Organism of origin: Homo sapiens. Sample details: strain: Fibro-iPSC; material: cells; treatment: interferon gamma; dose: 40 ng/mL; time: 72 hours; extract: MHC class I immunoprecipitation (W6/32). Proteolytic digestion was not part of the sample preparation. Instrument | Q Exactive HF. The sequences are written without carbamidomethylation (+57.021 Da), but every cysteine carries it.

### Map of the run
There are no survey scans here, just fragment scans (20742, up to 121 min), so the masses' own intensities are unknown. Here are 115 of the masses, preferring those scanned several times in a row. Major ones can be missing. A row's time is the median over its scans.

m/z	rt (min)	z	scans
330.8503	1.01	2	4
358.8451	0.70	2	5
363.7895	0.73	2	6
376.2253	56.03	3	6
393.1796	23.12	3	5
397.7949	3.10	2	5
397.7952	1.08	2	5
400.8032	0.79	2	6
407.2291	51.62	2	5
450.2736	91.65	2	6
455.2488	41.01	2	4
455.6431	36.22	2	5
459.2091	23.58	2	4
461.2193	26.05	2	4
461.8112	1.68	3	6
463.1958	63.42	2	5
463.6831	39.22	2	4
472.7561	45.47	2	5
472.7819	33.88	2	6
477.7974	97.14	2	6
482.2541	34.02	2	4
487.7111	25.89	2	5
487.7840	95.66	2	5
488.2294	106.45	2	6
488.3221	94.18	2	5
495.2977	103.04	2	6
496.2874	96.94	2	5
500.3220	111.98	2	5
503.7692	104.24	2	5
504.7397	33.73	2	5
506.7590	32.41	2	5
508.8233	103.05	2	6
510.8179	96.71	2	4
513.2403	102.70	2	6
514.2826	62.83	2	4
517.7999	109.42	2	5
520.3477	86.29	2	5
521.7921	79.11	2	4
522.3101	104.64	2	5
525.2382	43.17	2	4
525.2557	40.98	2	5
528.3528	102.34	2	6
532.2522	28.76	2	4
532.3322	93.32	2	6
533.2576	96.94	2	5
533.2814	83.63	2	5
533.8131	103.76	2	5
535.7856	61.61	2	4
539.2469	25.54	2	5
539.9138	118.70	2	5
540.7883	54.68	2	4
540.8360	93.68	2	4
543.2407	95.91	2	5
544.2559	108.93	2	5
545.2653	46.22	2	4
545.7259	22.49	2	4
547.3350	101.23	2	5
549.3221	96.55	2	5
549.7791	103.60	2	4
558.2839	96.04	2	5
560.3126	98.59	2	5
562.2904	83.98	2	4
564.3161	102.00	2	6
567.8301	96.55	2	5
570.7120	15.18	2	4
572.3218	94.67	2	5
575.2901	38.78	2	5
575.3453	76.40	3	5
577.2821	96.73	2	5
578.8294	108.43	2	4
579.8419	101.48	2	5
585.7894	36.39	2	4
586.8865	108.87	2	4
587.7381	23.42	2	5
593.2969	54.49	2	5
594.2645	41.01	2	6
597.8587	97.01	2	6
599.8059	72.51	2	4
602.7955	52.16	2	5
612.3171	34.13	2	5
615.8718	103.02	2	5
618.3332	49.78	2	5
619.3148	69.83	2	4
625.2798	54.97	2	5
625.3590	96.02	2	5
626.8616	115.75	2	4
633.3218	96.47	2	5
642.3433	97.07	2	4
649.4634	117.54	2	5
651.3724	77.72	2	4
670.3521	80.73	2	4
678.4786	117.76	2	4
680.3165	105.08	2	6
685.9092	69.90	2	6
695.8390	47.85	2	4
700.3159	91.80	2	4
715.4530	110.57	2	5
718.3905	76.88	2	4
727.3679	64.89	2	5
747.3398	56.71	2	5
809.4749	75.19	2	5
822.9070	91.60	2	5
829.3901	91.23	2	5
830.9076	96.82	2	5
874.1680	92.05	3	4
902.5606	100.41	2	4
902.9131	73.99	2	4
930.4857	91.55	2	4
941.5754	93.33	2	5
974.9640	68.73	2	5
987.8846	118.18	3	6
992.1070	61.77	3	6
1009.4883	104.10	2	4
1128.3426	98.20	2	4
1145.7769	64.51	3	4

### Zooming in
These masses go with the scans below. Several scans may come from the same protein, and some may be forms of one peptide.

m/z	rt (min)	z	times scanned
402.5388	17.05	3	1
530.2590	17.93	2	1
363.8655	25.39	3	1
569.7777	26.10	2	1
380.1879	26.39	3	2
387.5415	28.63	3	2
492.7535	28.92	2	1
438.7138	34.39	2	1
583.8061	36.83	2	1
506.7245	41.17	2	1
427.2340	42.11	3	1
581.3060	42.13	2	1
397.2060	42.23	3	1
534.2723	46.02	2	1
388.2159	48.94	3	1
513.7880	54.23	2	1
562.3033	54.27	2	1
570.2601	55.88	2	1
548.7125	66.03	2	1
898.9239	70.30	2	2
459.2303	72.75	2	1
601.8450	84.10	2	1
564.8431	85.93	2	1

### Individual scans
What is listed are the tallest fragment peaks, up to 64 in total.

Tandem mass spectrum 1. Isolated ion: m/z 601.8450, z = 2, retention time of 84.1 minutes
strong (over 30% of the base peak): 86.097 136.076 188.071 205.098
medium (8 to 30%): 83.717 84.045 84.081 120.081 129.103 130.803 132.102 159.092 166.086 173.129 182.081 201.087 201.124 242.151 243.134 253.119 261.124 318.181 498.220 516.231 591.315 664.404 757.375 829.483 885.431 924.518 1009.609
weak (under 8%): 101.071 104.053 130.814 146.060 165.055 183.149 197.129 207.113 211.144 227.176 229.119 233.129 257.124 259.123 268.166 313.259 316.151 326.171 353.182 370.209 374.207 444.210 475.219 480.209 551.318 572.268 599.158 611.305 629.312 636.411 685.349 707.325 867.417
Peak assignments: 166.086 (y1), 829.483 (y7), 261.124 (b2), 374.207 (b3), 924.518 (b8), 233.129 (a2), 326.171 (internal-PDL), 551.318 (internal-PKPDL), 664.404 (internal-PKPDLI), 84.081 (immonium K-NH3), 86.097 (immonium L/I), 120.081 (immonium F), 136.076 (immonium Y)
Best candidate: YPIPKPDLIF (90%)

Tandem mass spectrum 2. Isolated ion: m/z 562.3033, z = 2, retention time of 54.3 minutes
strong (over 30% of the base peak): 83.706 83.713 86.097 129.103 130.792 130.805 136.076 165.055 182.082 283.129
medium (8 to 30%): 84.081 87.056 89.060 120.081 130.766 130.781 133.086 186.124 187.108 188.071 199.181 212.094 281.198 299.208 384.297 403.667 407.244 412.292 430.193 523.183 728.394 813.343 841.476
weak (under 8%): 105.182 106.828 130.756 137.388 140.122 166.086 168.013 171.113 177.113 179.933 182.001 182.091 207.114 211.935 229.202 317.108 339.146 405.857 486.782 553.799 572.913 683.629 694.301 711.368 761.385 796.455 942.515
Peak assignments: 182.082 (y1), 283.129 (y2), 186.124 (b2), 299.208 (b3), 412.292 (b4), 728.394 (b7), 841.476 (b8), 694.301 (y6-H2O), 281.198 (b3-H2O), 711.368 (b7-NH3), 384.297 (a4), 317.108 (internal-SDN), 430.193 (internal-ISDN), 84.081 (immonium K-NH3), 86.097 (immonium L/I), 87.056 (immonium N), 136.076 (immonium Y)
Best candidate: GKIISDNLTY (99%)

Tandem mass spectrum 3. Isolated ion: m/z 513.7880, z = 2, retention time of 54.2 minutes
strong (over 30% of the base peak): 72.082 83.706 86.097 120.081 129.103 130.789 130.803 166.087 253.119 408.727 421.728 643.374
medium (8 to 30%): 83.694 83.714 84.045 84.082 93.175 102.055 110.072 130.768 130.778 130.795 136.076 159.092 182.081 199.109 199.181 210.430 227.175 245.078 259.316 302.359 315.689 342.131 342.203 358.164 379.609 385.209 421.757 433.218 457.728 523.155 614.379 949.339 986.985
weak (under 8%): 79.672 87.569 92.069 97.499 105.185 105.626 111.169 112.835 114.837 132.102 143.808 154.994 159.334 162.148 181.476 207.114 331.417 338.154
Peak assignments: none
Best candidate: not identified

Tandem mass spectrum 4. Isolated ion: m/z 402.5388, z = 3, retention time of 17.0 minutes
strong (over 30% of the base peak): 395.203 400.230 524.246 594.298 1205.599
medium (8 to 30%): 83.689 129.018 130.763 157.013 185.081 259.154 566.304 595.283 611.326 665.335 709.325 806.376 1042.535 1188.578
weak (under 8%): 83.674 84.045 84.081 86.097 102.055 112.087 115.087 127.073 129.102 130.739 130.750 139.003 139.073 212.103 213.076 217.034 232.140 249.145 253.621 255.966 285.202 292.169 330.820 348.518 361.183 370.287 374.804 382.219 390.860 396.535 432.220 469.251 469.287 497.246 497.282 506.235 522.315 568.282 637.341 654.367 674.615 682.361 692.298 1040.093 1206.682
Peak assignments: 395.203 (y3), 524.246 (y4), 595.283 (y5), 709.325 (y6), 806.376 (y7), 285.202 (b2), 400.230 (b3), 497.282 (b4), 249.145 (b4(2+)), 611.326 (b5), 682.361 (b6), 506.235 (y4-H2O), 253.621 (y4-H2O(2+)), 692.298 (y6-NH3), 382.219 (b3-H2O), 594.298 (b5-NH3), 665.335 (b6-NH3), 469.287 (a4), 654.367 (a6), 396.535 (precursor-H2O(3+)), 1205.599 (precursor), 212.103 (internal-PN), 84.045 (immonium E-H2O), 84.081 (immonium K-NH3), 102.055 (immonium E), 112.087 (immonium R-NH3)
Best candidate: RKDPNAEGRY (99%)

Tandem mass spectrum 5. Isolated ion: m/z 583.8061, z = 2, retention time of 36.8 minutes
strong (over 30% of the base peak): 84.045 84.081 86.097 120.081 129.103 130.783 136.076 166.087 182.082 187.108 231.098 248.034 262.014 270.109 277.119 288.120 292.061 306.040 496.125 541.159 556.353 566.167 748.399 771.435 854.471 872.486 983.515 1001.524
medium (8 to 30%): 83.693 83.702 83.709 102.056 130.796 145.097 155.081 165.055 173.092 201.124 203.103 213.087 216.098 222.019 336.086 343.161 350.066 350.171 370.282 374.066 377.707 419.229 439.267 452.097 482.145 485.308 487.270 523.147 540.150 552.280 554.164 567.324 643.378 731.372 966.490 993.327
Peak assignments: 166.087 (y1), 370.282 (b3), 485.308 (b4), 643.378 (b6), 771.435 (b7), 872.486 (b8), 1001.524 (b9), 277.119 (y2-H2O), 377.707 (b7-NH3(2+)), 854.471 (b8-H2O), 983.515 (b9-H2O), 84.045 (immonium E-H2O), 84.081 (immonium K-NH3), 86.097 (immonium L/I), 102.056 (immonium E), 120.081 (immonium F)
Best candidate: KKIDASQTEF (99%)

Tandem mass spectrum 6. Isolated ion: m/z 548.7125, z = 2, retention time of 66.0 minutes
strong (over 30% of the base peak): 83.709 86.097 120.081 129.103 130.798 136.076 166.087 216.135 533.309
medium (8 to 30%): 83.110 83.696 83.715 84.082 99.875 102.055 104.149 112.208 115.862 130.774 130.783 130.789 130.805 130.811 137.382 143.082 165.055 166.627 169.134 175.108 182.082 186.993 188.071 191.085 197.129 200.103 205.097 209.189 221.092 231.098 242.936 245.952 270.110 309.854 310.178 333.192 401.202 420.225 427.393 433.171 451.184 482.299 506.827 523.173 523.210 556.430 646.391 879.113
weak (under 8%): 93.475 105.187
Peak assignments: none
Best candidate: none found

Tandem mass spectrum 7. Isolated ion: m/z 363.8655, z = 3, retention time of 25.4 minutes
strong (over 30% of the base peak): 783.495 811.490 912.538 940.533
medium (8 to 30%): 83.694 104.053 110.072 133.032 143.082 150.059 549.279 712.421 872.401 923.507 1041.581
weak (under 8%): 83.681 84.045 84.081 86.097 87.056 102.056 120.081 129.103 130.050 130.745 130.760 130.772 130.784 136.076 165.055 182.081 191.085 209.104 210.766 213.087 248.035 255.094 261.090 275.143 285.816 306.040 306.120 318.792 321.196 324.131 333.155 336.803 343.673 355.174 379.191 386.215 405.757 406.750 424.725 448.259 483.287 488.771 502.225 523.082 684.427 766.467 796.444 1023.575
Peak assignments: 150.059 (y1), 321.196 (b5(2+)), 712.421 (b6), 811.490 (b7), 940.533 (b8), 261.090 (y2-H2O), 923.507 (b8-NH3), 684.427 (a6), 783.495 (a7), 912.538 (a8), 84.045 (immonium E-H2O), 84.081 (immonium K-NH3), 102.056 (immonium E), 104.053 (immonium M)
Best candidate: RKAREAVEM (98%)

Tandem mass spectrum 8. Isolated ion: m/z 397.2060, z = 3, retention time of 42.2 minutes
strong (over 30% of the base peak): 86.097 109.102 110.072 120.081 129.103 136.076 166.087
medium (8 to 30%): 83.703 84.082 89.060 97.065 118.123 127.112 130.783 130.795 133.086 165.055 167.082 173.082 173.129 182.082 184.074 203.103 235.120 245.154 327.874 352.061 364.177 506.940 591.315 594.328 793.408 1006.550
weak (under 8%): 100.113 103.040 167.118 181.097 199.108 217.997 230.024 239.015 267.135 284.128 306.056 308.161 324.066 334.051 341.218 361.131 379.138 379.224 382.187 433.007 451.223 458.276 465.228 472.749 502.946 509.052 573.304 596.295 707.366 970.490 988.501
Peak assignments: 166.087 (y1), 267.135 (y2), 465.228 (y4), 707.366 (y6), 235.120 (b2), 382.187 (b3), 364.177 (b3-H2O), 84.082 (immonium K-NH3), 110.072 (immonium H), 120.081 (immonium F)
Best candidate: HPFTNKPTTF (99%)

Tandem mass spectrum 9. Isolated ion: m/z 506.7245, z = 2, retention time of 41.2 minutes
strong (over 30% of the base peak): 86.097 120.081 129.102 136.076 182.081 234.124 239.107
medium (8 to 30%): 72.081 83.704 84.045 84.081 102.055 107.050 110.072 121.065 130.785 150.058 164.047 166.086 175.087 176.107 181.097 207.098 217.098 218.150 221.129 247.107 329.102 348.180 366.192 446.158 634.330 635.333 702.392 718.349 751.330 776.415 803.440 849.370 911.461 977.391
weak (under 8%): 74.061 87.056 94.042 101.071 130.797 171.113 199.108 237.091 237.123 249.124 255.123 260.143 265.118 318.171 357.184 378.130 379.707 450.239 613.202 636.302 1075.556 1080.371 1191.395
Peak assignments: 218.150 (y2), 450.239 (y4), 636.302 (y6), 751.330 (y7), 87.056 (a1), 234.124 (a2), 74.061 (immonium T), 84.081 (immonium K-NH3), 120.081 (immonium F)
Best candidate: NFDDATMKA (98%)

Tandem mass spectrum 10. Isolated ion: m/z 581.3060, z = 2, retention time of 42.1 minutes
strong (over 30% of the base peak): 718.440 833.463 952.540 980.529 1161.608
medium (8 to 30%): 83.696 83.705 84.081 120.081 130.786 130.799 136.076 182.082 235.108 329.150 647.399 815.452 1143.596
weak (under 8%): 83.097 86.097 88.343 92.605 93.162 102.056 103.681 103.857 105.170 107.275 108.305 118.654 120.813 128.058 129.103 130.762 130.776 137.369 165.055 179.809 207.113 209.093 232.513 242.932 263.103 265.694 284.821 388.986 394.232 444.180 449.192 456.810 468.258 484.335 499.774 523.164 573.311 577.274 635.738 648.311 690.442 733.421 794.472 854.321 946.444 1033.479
Peak assignments: 182.082 (y1), 329.150 (y2), 444.180 (y3), 484.335 (b4), 647.399 (b5), 718.440 (b6), 833.463 (b7), 980.529 (b8), 815.452 (b7-H2O), 690.442 (a6), 952.540 (a8), 1161.608 (precursor), 207.113 (internal-AY-CO), 235.108 (internal-AY), 263.103 (internal-DF), 84.081 (immonium K-NH3), 120.081 (immonium F), 136.076 (immonium Y)
Best candidate: RKKAYADFY (99%)

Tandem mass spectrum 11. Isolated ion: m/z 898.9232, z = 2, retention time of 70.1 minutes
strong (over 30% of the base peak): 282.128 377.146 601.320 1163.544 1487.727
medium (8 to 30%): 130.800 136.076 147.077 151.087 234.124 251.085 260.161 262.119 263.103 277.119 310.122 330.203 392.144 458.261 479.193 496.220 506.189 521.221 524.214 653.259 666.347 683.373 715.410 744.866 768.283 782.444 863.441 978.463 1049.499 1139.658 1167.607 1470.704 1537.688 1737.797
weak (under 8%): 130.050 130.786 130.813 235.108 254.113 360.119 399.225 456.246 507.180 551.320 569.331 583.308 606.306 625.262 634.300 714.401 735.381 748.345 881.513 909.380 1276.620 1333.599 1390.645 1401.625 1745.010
Peak assignments: none
Best candidate: none found

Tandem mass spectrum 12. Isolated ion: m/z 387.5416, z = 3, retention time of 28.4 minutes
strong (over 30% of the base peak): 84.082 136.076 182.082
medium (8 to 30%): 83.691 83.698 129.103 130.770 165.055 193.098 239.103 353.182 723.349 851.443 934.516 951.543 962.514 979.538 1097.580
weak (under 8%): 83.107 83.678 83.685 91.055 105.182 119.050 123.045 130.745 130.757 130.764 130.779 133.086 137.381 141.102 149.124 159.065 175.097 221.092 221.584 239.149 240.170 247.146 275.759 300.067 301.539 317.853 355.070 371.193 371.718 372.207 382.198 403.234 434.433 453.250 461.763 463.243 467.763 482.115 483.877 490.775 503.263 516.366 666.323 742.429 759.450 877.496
Peak assignments: 182.082 (y1), 239.103 (y2), 129.103 (b2(2+)), 759.450 (b7), 461.763 (b8(2+)), 979.538 (b9), 221.092 (y2-H2O), 240.170 (b2-NH3), 403.234 (b3-NH3), 742.429 (b7-NH3), 371.718 (b7-NH3(2+)), 453.250 (b8-NH3(2+)), 962.514 (b9-NH3), 951.543 (a9), 503.263 (internal-PKGYG), 84.082 (immonium K-NH3), 136.076 (immonium Y)
Best candidate: KKYGPKGYGY (99%)

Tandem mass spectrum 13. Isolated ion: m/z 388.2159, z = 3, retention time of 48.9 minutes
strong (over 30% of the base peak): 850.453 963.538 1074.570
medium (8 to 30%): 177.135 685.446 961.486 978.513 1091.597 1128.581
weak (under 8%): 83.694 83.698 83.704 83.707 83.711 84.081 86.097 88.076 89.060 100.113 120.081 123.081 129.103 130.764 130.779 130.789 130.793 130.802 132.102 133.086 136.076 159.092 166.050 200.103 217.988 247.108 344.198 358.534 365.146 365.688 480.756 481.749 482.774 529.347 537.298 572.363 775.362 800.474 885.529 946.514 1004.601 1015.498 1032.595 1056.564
Peak assignments: 132.102 (y1), 529.347 (y4), 685.446 (y5), 800.474 (y6), 963.538 (y7), 1091.597 (y8), 200.103 (b2), 946.514 (y7-NH3), 1074.570 (y8-NH3), 537.298 (y8-H2O(2+)), 86.097 (immonium L/I), 136.076 (immonium Y)
Best candidate: AQYDRQIRL (99%)

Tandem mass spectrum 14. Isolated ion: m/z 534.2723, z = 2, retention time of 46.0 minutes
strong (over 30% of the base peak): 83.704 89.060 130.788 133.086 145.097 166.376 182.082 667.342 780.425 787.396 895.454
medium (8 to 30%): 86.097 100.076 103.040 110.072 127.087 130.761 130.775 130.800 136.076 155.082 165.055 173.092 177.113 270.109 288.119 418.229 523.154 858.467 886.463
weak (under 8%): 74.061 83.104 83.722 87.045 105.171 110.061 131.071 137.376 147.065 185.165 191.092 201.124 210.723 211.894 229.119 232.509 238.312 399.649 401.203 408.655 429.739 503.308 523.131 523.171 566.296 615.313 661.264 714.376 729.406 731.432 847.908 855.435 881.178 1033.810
Peak assignments: 182.082 (y1), 566.296 (y4), 667.342 (y5), 780.425 (y6), 895.454 (y7), 173.092 (b2), 288.119 (b3), 401.203 (b4), 787.396 (b7), 886.463 (b8), 155.082 (b2-H2O), 270.109 (b3-H2O), 145.097 (a2), 858.467 (a8), 201.124 (internal-DL-CO), 229.119 (internal-DL), 74.061 (immonium T), 86.097 (immonium L/I), 136.076 (immonium Y)
Best candidate: ATDLTREVY (99%)

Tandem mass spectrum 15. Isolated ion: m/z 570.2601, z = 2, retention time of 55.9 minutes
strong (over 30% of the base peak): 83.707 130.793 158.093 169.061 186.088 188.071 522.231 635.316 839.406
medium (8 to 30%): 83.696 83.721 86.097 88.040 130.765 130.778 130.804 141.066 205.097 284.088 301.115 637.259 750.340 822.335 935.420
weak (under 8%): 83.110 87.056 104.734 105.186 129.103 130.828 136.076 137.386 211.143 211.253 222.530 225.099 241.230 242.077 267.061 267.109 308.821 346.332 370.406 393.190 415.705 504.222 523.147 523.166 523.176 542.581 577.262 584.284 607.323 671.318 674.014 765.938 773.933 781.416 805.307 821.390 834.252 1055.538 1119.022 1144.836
Peak assignments: 205.097 (y1), 584.284 (y4), 671.318 (y5), 839.406 (y7), 186.088 (b2), 301.115 (b3), 822.335 (b8), 935.420 (b9), 821.390 (y7-H2O), 169.061 (b2-NH3), 284.088 (b3-NH3), 805.307 (b8-NH3), 87.056 (a1), 158.093 (a2), 225.099 (internal-SH), 267.109 (internal-HE), 393.190 (internal-PASH), 522.231 (internal-PASHE), 635.316 (internal-PASHEI), 86.097 (immonium L/I), 88.040 (immonium D)
Best candidate: NADPASHEIW (99%)

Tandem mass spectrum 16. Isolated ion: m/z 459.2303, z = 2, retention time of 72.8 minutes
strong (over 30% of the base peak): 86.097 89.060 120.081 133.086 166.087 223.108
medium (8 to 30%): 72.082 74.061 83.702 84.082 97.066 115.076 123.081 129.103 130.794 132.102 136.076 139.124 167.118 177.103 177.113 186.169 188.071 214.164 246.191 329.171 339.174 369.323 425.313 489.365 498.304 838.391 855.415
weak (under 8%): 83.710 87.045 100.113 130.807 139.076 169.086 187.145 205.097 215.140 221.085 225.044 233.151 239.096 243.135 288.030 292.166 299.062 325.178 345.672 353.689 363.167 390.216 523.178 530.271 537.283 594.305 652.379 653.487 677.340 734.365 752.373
Peak assignments: 166.087 (y1), 223.108 (y2), 390.216 (b4), 537.283 (b5), 594.305 (b6), 752.373 (b8), 205.097 (y2-H2O), 363.167 (y4-H2O), 677.340 (b7-H2O), 339.174 (b7-H2O(2+)), 734.365 (b8-H2O), 74.061 (immonium T), 84.082 (immonium K-NH3), 120.081 (immonium F)
Best candidate: KGFGFGTGF (99%)

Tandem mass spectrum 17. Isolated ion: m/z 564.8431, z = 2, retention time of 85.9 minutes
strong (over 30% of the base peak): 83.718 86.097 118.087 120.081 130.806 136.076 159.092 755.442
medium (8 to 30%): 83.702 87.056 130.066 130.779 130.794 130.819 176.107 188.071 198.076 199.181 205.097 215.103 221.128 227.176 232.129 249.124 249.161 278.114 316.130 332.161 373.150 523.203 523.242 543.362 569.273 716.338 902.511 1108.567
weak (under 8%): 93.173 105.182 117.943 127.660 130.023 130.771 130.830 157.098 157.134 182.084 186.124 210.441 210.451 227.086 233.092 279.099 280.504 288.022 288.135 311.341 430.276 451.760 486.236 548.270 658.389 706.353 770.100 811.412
Peak assignments: 430.276 (y4), 543.362 (y5), 658.389 (y6), 755.442 (y7), 902.511 (y8), 451.760 (y8(2+)), 227.176 (b2), 199.181 (a2), 86.097 (immonium L/I), 120.081 (immonium F)
Best candidate: ILFPDIIARA (95%)

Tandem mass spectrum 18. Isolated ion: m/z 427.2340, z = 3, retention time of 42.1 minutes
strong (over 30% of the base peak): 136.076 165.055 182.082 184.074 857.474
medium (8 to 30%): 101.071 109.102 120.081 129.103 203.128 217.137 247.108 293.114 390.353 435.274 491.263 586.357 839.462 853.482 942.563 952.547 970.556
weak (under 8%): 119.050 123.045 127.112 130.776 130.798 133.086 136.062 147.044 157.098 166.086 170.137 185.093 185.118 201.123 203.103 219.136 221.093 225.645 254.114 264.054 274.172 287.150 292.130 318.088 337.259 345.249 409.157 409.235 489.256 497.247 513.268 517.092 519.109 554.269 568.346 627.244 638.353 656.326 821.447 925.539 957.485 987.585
Peak assignments: 182.082 (y1), 129.103 (b2(2+)), 586.357 (b5), 857.474 (b8), 970.556 (b9), 292.130 (y2-H2O), 293.114 (y2-NH3), 568.346 (b5-H2O), 839.462 (b8-H2O), 952.547 (b9-H2O), 942.563 (a9), 513.268 (internal-PSSLQ), 101.071 (immonium Q), 136.076 (immonium Y)
Best candidate: KKLSEPSSLQY (99%)

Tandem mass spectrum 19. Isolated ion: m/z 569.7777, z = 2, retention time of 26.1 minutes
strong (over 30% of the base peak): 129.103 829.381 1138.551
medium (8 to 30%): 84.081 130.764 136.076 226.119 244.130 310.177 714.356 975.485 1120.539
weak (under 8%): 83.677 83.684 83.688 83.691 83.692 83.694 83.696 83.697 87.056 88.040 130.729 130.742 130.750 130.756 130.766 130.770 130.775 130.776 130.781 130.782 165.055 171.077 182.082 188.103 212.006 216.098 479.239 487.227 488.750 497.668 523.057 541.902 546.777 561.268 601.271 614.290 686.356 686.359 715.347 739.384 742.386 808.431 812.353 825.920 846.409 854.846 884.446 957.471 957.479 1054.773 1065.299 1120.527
Peak assignments: 182.082 (y1), 310.177 (y2), 808.431 (y6), 216.098 (b2), 487.227 (b4), 601.271 (b5), 714.356 (b6), 829.381 (b7), 957.479 (b8), 479.239 (b8(2+)), 812.353 (b7-NH3), 87.056 (a1), 188.103 (a2), 686.359 (a6), 561.268 (precursor-NH3(2+)), 1138.551 (precursor), 84.081 (immonium K-NH3), 88.040 (immonium D), 136.076 (immonium Y)
Best candidate: NTDRNIDKY (99%)

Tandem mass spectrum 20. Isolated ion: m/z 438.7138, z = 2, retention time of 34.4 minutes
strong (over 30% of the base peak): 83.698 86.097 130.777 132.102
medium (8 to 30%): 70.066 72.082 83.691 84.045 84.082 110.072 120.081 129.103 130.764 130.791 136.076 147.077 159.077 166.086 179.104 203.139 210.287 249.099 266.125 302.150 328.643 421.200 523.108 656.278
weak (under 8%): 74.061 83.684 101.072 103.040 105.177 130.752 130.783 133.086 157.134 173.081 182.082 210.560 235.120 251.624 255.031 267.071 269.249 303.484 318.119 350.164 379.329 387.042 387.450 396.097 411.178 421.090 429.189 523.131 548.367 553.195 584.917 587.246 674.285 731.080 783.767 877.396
Peak assignments: 132.102 (y1), 203.139 (y2), 266.125 (b2), 429.189 (b3), 674.285 (b6), 249.099 (b2-NH3), 411.178 (b3-H2O), 656.278 (b6-H2O), 328.643 (b6-H2O(2+)), 159.077 (internal-TG), 74.061 (immonium T), 84.045 (immonium Q-NH3), 86.097 (immonium L/I), 101.072 (immonium Q), 110.072 (immonium H), 136.076 (immonium Y)
Best candidate: HQYTGSAL (95%)

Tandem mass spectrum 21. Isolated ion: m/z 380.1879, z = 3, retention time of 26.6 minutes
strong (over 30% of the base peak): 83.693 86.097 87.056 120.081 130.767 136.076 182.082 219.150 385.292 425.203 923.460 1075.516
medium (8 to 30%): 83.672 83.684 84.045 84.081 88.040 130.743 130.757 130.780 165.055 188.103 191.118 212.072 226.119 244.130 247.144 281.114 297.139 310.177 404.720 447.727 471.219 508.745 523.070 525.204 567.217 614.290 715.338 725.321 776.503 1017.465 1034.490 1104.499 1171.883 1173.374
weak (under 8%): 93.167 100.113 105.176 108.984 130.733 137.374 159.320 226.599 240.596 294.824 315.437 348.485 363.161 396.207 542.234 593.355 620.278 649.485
Peak assignments: 182.082 (y1), 310.177 (y2), 425.203 (y3), 404.720 (y6(2+)), 923.460 (y7), 396.207 (y6-NH3(2+)), 87.056 (a1), 188.103 (a2), 84.081 (immonium K-NH3), 86.097 (immonium L/I), 88.040 (immonium D), 136.076 (immonium Y)
Best candidate: NTDRNIDKY (99%)

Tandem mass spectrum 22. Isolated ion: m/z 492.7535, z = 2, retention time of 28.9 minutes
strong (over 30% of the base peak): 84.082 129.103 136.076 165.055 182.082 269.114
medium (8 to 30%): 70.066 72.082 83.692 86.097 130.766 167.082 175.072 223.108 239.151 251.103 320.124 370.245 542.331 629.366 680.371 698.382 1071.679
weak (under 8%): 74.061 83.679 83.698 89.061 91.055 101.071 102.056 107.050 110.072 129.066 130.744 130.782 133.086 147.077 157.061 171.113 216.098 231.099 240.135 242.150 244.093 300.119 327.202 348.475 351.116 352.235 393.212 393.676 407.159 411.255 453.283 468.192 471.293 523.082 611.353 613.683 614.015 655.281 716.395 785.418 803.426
Peak assignments: 182.082 (y1), 269.114 (y2), 370.245 (b3), 471.293 (b4), 542.331 (b5), 629.366 (b6), 716.395 (b7), 803.426 (b8), 251.103 (y2-H2O), 239.151 (b2-H2O), 240.135 (b2-NH3), 352.235 (b3-H2O), 453.283 (b4-H2O), 611.353 (b6-H2O), 698.382 (b7-H2O), 785.418 (b8-H2O), 393.212 (b8-H2O(2+)), 147.077 (internal-SS-CO), 157.061 (internal-SS-H2O), 175.072 (internal-SS), 242.150 (internal-QI), 74.061 (immonium T), 84.082 (immonium K-NH3), 86.097 (immonium L/I), 101.071 (immonium Q), 136.076 (immonium Y)
Best candidate: KQITASSSY (99%)

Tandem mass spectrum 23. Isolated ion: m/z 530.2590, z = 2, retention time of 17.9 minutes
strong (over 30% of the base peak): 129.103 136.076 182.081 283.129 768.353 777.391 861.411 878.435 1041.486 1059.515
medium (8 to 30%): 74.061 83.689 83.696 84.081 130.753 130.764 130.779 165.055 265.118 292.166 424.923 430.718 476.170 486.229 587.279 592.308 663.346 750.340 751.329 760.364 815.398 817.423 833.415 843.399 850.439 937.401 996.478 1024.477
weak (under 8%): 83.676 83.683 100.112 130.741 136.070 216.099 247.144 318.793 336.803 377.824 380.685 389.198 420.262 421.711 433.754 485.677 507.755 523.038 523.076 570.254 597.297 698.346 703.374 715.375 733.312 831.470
Peak assignments: 182.081 (y1), 283.129 (y2), 768.353 (y7), 292.166 (b2), 420.262 (b3), 592.308 (b5), 663.346 (b6), 777.391 (b7), 389.198 (b7(2+)), 878.435 (b8), 265.118 (y2-H2O), 750.340 (y7-H2O), 751.329 (y7-NH3), 760.364 (b7-NH3), 380.685 (b7-NH3(2+)), 861.411 (b8-NH3), 430.718 (b8-H2O(2+)), 850.439 (a8), 1059.515 (precursor), 216.099 (internal-NT), 74.061 (immonium T), 84.081 (immonium K-NH3), 136.076 (immonium Y)
Best candidate: YKKGDANTY (99%)

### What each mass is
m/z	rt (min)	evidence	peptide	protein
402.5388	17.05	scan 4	RKDPNAEGRY	ASCC1
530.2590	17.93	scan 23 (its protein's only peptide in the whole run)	YKKGDANTY	KBTBD4 (rests on one peptide)
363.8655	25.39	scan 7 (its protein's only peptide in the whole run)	RKAREAVEM	SNW1 (rests on one peptide)
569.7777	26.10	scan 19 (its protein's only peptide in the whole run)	NTDRNIDKY	TASOR (rests on one peptide)
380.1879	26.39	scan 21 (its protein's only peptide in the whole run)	NTDRNIDKY	TASOR (rests on one peptide)
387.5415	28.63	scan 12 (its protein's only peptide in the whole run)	KKYGPKGYGY	CSRP1 (or a close relative) (rests on one peptide)
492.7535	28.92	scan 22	KQITASSSY	MFGE8
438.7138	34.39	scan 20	HQYTGSAL	UBR2
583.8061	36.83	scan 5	KKIDASQTEF	SEC31A
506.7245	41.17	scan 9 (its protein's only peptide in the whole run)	NFDDATMKA	CNN2 (rests on one peptide)
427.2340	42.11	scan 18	KKLSEPSSLQY	HMGCR
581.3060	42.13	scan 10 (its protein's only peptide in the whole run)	RKKAYADFY	COX6C (rests on one peptide)
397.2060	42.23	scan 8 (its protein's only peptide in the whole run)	HPFTNKPTTF	MRPL43 (rests on one peptide)
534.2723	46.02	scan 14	ATDLTREVY	UBR2
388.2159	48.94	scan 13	AQYDRQIRL	SAE1
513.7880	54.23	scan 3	unassigned	-
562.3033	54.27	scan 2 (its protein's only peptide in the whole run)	GKIISDNLTY	NOP58 (rests on one peptide)
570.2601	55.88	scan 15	NADPASHEIW	SMPD4
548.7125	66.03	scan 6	unassigned	-
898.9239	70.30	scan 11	unassigned	-
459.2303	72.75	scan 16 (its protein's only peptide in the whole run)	KGFGFGTGF	NUP54 (rests on one peptide)
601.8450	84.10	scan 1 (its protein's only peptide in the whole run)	YPIPKPDLIF	ZNF316 (rests on one peptide)
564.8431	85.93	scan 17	ILFPDIIARA	MAGEF1

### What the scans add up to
- Scans 14 and 20: 2 peptides of E3 ubiquitin-protein ligase UBR2 (UBR2, Q8IWV8). These scans cover residues 31-39 and 1488-1495 of its 1755 residues.